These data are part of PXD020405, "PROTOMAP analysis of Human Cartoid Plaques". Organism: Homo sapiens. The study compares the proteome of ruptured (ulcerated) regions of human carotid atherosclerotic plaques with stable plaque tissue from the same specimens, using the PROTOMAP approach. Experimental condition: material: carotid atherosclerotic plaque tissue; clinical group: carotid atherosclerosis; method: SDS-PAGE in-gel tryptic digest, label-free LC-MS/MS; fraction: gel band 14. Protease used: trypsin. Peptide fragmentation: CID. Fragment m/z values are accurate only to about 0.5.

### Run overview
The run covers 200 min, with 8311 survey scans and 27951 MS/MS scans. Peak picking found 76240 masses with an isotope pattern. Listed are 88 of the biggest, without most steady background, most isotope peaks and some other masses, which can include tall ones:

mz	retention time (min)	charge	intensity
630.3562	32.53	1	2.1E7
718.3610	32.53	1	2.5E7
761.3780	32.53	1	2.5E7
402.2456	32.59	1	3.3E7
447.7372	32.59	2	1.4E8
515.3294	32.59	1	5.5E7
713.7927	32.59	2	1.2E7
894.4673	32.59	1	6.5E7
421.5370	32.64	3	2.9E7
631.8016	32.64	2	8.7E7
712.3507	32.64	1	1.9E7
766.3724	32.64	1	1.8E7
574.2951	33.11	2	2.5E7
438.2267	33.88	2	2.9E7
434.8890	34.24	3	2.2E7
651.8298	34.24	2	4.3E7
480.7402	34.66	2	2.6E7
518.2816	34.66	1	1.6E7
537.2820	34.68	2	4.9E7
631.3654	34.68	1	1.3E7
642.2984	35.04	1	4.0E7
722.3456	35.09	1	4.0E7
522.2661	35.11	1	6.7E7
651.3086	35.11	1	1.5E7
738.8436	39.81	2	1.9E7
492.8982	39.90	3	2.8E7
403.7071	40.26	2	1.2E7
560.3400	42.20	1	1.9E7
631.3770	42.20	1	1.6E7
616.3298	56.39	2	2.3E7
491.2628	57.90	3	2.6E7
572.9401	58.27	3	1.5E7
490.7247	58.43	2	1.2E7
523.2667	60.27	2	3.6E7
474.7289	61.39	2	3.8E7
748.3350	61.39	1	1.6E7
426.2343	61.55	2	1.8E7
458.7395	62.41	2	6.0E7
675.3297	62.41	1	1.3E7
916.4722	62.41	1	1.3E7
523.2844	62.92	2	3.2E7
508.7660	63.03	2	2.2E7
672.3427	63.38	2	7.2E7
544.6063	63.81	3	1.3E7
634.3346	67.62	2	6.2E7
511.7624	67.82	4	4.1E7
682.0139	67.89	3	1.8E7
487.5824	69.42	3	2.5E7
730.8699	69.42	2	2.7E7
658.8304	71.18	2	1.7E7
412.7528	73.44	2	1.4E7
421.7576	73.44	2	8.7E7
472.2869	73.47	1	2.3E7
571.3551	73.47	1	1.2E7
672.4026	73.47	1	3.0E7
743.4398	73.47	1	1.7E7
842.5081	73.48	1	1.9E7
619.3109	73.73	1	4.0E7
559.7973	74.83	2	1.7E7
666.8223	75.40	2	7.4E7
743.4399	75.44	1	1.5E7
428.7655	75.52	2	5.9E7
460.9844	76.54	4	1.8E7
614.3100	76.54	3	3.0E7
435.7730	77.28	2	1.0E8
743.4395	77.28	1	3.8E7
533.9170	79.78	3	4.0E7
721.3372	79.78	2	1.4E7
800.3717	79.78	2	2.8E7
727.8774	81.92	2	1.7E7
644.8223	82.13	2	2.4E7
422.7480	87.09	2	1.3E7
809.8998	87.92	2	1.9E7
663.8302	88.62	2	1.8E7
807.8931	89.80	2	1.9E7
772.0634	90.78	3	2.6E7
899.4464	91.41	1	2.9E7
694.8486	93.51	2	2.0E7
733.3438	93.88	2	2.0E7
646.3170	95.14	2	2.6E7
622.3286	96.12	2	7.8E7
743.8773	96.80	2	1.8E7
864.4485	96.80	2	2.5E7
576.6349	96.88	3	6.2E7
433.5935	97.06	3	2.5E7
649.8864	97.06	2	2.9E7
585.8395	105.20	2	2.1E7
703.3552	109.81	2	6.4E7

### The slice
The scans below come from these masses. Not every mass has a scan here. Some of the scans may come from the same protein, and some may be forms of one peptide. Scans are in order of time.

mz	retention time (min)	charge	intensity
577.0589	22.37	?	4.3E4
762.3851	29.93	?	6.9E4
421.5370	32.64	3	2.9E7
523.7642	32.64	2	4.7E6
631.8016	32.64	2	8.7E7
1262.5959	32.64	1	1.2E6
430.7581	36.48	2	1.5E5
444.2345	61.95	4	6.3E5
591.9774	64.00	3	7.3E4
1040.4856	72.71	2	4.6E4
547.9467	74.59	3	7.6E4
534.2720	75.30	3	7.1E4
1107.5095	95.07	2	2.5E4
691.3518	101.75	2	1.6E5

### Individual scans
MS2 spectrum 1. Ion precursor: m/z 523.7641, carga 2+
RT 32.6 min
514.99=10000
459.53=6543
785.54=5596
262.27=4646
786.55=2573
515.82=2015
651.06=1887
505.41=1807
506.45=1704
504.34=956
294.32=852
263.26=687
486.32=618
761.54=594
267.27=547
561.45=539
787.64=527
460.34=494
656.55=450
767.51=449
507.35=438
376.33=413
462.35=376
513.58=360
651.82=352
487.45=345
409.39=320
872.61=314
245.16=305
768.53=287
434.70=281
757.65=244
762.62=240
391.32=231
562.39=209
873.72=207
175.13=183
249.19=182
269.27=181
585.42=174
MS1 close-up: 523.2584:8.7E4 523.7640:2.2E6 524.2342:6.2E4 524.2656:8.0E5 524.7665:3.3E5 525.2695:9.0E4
Best hit: ERAEVAESR
Confidence in the match: 0.99
Assignments:
245.16  y2-NH3
262.27  y2
269.27  b2-NH3
391.32  y3
459.53  y8²⁺
462.35  y4
486.32  b4
514.99  precursor-H2O²⁺
561.45  y5
562.39  y5 13C
585.42  b5
656.55  b6
761.54  y7
762.62  y7 13C
767.51  b7-H2O
785.54  b7
786.55  b7 13C
872.61  b8
873.72  b8 13C

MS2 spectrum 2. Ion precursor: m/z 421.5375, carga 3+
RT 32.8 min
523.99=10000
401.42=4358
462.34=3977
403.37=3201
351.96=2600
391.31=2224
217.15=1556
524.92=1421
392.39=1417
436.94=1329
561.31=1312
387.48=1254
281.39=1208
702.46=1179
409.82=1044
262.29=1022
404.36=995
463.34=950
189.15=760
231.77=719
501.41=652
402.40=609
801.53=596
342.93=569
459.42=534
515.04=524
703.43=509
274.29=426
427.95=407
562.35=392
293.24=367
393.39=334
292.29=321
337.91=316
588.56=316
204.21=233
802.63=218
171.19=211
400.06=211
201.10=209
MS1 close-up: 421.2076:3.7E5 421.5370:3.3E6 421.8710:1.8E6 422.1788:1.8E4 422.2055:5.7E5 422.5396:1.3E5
Compared with scan 1, this peptide measures about 216.08 Da heavier. The two peak together, so the shorter may have broken off the longer in the ion source. The peaks in common include scan 1's y2, y3, y4, y5 and y8²⁺. Shifted by that mass: scan 1's b4 to 702.46 (b6 here), b5 to 801.53 (b7 here).
Best hit: SEERAEVAESR
Confidence in the match: 0.99
Assignments:
189.15  a2
217.15  b2
231.77  y4²⁺
262.29  y2
281.39  y5²⁺
351.96  b6²⁺
391.31  y3
401.42  b7²⁺
427.95  b8-H2O²⁺
436.94  b8²⁺
459.42  y8²⁺
462.34  y4
463.34  y4 13C
501.41  b9²⁺
523.99  y9²⁺
561.31  y5
562.35  y5 13C
588.56  y10²⁺
702.46  b6
703.43  b6 13C
801.53  b7
802.63  b7 13C

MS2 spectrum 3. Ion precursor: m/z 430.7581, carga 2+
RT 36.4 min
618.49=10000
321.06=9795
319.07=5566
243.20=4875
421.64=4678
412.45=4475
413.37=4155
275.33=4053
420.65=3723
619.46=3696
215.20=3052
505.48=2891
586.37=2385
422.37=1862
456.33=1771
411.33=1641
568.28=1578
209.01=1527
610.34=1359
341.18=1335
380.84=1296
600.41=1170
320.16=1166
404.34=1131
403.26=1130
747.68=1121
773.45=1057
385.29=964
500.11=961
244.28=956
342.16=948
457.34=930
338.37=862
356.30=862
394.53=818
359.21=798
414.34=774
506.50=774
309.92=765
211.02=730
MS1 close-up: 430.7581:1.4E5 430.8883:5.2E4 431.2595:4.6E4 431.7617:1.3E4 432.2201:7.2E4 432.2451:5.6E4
Best hit: LELTEKK
Confidence in the match: 0.98
Assignments:
215.20  a2
243.20  b2
275.33  y2
309.92  y5²⁺
338.37  b3-H2O
356.30  b3
404.34  y3
421.64  precursor-H2O²⁺
505.48  y4
506.50  y4 13C
586.37  b5
600.41  y5-H2O
618.49  y5
619.46  y5 13C

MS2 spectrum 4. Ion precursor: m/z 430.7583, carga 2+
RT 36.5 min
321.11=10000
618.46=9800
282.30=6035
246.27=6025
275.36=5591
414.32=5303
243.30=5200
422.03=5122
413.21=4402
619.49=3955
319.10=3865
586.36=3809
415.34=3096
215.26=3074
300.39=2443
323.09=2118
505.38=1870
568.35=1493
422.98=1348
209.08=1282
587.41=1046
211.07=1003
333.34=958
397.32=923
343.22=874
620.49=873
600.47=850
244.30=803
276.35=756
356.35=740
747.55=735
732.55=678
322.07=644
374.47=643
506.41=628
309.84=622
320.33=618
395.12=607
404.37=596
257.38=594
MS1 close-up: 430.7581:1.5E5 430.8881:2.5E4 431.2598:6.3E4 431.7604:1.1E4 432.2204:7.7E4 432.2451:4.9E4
Same precursor as scan 3 and at about the same time. Recurring here: that scan's b2, b3, b5, y2, y3, y4, y5 and y5²⁺.
Best hit: LELTEKK
Confidence in the match: 0.98
Assignments:
215.26  a2
243.30  b2
257.38  y2-H2O
275.36  y2
309.84  y5²⁺
356.35  b3
374.47  y6²⁺
404.37  y3
422.03  precursor-H2O²⁺
505.38  y4
506.41  y4 13C
568.35  b5-H2O
586.36  b5
587.41  b5 13C
600.47  y5-H2O
618.46  y5
619.49  y5 13C
747.55  y6

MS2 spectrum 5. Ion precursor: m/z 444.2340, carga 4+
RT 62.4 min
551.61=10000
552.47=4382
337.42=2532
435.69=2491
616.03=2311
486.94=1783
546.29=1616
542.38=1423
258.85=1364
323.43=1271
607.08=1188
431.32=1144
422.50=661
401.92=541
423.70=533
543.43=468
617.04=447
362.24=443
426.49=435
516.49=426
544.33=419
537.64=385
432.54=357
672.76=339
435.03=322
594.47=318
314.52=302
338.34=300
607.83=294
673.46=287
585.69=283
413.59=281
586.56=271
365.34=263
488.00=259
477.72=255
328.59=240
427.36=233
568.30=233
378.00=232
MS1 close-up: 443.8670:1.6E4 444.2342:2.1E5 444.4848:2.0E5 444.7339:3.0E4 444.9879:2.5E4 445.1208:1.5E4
Best hit: C[Propionamide]KQLEEEQQALQKK
Confidence in the match: 0.70
Assignments:
258.85  y4²⁺
337.42  b5²⁺
422.50  y7²⁺
431.32  b3
486.94  y8²⁺
516.49  y4
542.38  y9-H2O²⁺
551.61  y9²⁺
607.08  y10-H2O²⁺
616.03  y10²⁺
673.46  b5

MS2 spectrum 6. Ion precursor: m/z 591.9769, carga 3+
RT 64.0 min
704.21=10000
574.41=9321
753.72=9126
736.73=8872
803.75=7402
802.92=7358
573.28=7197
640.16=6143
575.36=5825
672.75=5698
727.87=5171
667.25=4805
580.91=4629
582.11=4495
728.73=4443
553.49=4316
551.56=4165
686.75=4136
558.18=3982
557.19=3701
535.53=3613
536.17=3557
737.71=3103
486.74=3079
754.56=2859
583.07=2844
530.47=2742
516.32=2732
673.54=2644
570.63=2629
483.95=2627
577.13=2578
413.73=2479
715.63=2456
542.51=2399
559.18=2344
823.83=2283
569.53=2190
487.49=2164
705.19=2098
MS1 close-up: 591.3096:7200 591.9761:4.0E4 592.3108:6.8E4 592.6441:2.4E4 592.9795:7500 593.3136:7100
Best hit: C[Carbamidomethyl]K[Methyl]QLEEEQQALQKK
Confidence in the match: 0.35
Runners-up: C[Carbamidomethyl]KQLE[Methyl]EEQQALQKK [0.30]; C[Carbamidomethyl]KQLEE[Methyl]EQQALQKK [0.20]
Assignments for the first candidate:
486.74  y8²⁺
516.32  y4
530.47  b8²⁺
542.51  y9-H2O²⁺
551.56  y9²⁺
672.75  y11²⁺
686.75  b11²⁺
715.63  y6
736.73  y12²⁺

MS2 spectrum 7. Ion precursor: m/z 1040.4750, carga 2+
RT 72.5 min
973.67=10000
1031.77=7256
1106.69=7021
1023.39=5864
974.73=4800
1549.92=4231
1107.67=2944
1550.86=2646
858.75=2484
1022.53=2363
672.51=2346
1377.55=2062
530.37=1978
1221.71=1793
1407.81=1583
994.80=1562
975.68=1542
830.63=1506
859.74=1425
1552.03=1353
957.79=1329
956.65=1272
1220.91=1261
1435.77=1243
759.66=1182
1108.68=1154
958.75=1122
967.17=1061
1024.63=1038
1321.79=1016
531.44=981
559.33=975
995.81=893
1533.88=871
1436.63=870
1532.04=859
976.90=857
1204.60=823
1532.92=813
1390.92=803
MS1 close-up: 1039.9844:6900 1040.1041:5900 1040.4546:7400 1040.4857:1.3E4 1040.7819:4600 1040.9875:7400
Best hit: C[Carbamidomethyl]REILSVDC[Carbamidomethyl]STNNPSQAK as its M+1 isotope
Confidence in the match: 0.55
Runners-up: C[Carbamidomethyl]REILSVDC[Carbamidomethyl]STNN[Deamidated]PSQAK [0.15]; C[Carbamidomethyl]REILSVDC[Carbamidomethyl]STN[Deamidated]NPSQAK [0.05]
Assignments for the first candidate:
530.37  y5
559.33  b4
672.51  b5
759.66  b6
830.63  a7
858.75  b7
956.65  b8-NH3
967.17  b17²⁺
973.67  b8
974.73  b8 13C
1106.69  y10
1107.67  y10 13C
1204.60  y11-NH3
1220.91  b10
1221.71  y11
1321.79  b11
1407.81  y13
1435.77  b12
1436.63  b12 13C
1549.92  b13
1550.86  b13 13C

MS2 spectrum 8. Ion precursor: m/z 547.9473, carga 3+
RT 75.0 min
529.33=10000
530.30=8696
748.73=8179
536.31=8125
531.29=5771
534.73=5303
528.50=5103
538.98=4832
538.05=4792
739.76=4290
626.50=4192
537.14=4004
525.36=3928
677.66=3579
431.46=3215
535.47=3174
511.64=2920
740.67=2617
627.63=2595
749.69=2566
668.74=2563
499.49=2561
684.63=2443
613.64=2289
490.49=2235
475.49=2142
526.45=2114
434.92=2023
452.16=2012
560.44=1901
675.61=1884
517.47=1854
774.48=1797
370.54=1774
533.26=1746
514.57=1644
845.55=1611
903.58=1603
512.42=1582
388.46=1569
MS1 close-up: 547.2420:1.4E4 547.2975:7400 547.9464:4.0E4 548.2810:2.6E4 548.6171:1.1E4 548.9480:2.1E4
Best hit: C[Carbamidomethyl]KQVEEELTHLQK
Confidence in the match: 0.99
Assignments:
388.46  y3
434.92  y7²⁺
452.16  b7²⁺ or y11³⁺
499.49  y8²⁺ or b12³⁺
525.36  y4
613.64  y10²⁺
626.50  y5
675.61  b11-H2O²⁺
677.66  y11²⁺
684.63  b11²⁺
739.76  y6 or b12-H2O²⁺
748.73  b12²⁺
774.48  b6
903.58  b7

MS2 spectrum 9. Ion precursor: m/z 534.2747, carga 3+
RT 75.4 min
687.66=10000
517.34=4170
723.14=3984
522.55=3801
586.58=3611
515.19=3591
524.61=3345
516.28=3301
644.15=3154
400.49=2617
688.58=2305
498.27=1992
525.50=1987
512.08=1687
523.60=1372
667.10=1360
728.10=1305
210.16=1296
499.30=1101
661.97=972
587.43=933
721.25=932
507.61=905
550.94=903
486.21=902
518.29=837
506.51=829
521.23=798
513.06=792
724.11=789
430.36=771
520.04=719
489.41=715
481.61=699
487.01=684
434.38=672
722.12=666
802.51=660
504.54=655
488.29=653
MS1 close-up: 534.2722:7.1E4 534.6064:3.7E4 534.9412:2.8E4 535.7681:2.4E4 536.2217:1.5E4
Best hit: [Formyl]-KASDAEGDVAALNRR
Confidence in the match: 0.90
Assignments:
210.16  b2-H2O
400.49  y7²⁺
430.36  b4
486.21  y9²⁺
522.55  b11²⁺
550.94  y10²⁺
586.58  y11²⁺
644.15  y12²⁺
687.66  y13²⁺
723.14  y14²⁺
802.51  b8

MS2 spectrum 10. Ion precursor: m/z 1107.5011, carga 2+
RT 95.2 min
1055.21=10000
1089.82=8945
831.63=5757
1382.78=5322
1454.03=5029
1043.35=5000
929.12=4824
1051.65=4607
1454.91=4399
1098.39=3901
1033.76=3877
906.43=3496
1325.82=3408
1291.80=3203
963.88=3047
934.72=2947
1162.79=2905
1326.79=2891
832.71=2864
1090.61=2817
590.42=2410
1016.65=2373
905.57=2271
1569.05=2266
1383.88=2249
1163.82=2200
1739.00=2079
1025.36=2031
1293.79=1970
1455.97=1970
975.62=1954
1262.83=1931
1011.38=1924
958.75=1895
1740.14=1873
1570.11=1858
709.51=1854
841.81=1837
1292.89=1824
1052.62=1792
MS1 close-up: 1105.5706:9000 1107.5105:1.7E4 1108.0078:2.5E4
Best hit: GTEDELDKYSEDLKDAQ[Deamidated]EK
Confidence in the match: 0.70
Assignments:
905.57  b16²⁺
906.43  y15²⁺
1051.65  b9
1052.62  b9 13C
1098.39  precursor-H2O²⁺
1326.79  y11
1382.78  b12
1383.88  b12 13C
1454.91  y12
1455.97  y12 13C
1739.00  b15
1740.14  b15 13C

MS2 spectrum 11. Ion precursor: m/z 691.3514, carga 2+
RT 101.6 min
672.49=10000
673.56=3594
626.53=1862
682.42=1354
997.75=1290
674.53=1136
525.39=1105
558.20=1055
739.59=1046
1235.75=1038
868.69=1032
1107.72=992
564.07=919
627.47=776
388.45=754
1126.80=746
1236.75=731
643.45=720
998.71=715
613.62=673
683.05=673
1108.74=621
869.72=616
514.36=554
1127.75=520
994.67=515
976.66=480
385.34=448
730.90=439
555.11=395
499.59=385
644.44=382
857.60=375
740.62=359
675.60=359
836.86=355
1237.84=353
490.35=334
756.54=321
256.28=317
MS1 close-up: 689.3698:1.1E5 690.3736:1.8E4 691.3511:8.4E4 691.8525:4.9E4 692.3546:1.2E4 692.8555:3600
Relative to scan 8, the neutral mass is about 260.13 Da lighter. The peaks in common include that scan's y3, y4, y5 and y10²⁺. Shifted by that mass: scan 8's b6 to 514.36 (b4 here), b7 to 643.45 (b5 here).
Best hit: [Formyl]-QVEEELTHLQK
Confidence in the match: 0.90
Assignments:
256.28  b2
385.34  b3
388.45  y3
499.59  y8²⁺
514.36  b4
525.39  y4
564.07  y9²⁺
613.62  y10²⁺
626.53  y5
627.47  y5 13C
643.45  b5
644.44  b5 13C
682.42  precursor-H2O²⁺
739.59  y6
740.62  y6 13C
756.54  b6
857.60  b7
868.69  y7
869.72  y7 13C
976.66  b8-H2O
994.67  b8
997.75  y8
998.71  y8 13C
1107.72  b9
1126.80  y9
1127.75  y9 13C
1235.75  b10
1236.75  b10 13C

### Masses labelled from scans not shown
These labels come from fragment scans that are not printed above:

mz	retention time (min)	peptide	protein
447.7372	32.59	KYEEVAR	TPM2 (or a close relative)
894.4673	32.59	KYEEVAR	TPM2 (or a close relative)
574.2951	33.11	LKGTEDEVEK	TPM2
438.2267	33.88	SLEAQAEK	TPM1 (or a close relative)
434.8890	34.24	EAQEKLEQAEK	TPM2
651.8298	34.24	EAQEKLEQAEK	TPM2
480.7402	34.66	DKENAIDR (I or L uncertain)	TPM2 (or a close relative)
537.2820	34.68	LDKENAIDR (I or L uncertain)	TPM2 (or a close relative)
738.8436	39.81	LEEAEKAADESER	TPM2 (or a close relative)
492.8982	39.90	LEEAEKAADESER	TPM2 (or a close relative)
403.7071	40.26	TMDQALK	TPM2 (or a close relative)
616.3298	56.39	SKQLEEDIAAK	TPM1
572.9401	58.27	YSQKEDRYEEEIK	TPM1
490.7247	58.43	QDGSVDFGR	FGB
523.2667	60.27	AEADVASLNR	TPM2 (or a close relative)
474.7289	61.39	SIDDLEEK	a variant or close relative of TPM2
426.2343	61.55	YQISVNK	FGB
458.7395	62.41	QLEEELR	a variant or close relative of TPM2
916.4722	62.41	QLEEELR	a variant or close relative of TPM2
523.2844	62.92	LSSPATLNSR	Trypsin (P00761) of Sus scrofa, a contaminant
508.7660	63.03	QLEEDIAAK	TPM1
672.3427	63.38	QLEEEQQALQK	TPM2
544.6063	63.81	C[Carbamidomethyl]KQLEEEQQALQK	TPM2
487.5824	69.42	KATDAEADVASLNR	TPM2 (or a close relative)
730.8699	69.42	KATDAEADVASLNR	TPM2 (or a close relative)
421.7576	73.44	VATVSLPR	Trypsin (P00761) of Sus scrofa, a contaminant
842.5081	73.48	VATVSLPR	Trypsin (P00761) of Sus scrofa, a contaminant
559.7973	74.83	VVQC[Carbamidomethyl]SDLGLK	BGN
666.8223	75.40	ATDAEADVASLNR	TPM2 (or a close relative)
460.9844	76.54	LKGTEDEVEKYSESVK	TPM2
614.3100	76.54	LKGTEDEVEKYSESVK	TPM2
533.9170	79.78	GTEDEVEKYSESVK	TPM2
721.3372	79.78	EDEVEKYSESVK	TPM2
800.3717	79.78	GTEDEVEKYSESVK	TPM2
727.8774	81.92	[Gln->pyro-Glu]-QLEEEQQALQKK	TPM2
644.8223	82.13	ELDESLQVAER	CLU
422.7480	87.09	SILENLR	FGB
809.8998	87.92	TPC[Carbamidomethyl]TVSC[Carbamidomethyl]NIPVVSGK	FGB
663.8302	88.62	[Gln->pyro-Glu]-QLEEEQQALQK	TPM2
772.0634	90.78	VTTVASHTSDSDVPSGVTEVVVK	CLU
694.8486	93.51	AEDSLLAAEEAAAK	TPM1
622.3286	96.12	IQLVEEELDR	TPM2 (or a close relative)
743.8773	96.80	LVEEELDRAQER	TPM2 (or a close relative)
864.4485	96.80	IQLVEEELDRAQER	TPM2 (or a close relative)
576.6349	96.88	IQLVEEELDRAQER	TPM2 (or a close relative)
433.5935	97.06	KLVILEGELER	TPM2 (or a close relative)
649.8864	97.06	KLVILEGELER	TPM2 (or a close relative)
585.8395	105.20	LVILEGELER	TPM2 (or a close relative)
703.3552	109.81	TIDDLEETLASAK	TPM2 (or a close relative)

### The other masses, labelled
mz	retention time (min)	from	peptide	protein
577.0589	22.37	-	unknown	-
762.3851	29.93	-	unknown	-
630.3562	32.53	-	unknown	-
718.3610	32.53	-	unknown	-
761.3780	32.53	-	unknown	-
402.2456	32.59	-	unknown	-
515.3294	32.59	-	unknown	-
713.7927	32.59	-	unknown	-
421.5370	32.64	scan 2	SEERAEVAESR	a variant or close relative of TPM2
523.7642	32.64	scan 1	ERAEVAESR	a variant or close relative of TPM2
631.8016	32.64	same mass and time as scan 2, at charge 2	SEERAEVAESR	a variant or close relative of TPM2
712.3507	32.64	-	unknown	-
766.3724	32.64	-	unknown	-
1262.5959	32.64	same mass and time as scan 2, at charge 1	SEERAEVAESR	a variant or close relative of TPM2
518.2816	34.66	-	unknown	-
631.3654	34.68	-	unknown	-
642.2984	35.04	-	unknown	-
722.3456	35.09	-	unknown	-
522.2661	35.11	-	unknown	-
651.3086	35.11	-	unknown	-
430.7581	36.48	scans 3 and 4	LELTEKK	a variant or close relative of TPM2
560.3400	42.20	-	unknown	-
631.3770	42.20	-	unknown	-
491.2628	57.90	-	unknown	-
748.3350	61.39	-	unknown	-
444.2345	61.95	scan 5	C[Propionamide]KQLEEEQQALQKK (uncertain)	TPM2, if the peptide is right
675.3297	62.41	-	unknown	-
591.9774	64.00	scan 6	C[Carbamidomethyl]K[Methyl]QLEEEQQALQKK (site uncertain)	TPM2
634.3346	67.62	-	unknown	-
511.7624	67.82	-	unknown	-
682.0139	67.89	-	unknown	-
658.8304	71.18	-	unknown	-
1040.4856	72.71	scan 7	C[Carbamidomethyl]REILSVDC[Carbamidomethyl]STNNPSQAK as its M+1 isotope (uncertain)	CLU, if the peptide is right
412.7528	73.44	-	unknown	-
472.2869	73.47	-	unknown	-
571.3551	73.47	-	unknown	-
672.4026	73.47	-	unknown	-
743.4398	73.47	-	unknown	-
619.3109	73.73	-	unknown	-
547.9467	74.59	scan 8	C[Carbamidomethyl]KQVEEELTHLQK	a variant or close relative of TPM2
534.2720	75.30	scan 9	[Formyl]-KASDAEGDVAALNRR	a variant or close relative of TPM2
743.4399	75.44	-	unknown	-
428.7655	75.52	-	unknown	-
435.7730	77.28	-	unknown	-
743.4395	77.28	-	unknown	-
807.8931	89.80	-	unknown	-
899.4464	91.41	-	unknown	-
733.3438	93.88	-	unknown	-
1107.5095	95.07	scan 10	GTEDELDKYSEDLKDAQ[Deamidated]EK (uncertain)	a variant or close relative of TPM2, if the peptide is right
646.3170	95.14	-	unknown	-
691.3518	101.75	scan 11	[Formyl]-QVEEELTHLQK	a variant or close relative of TPM2

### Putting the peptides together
- Scans 1, 2, 3, 4, 6, 8, 9 and 11: 7 peptides of Tropomyosin beta chain (TPM2, P07951) or of its close relatives. Scans 5 and 10 may belong here too.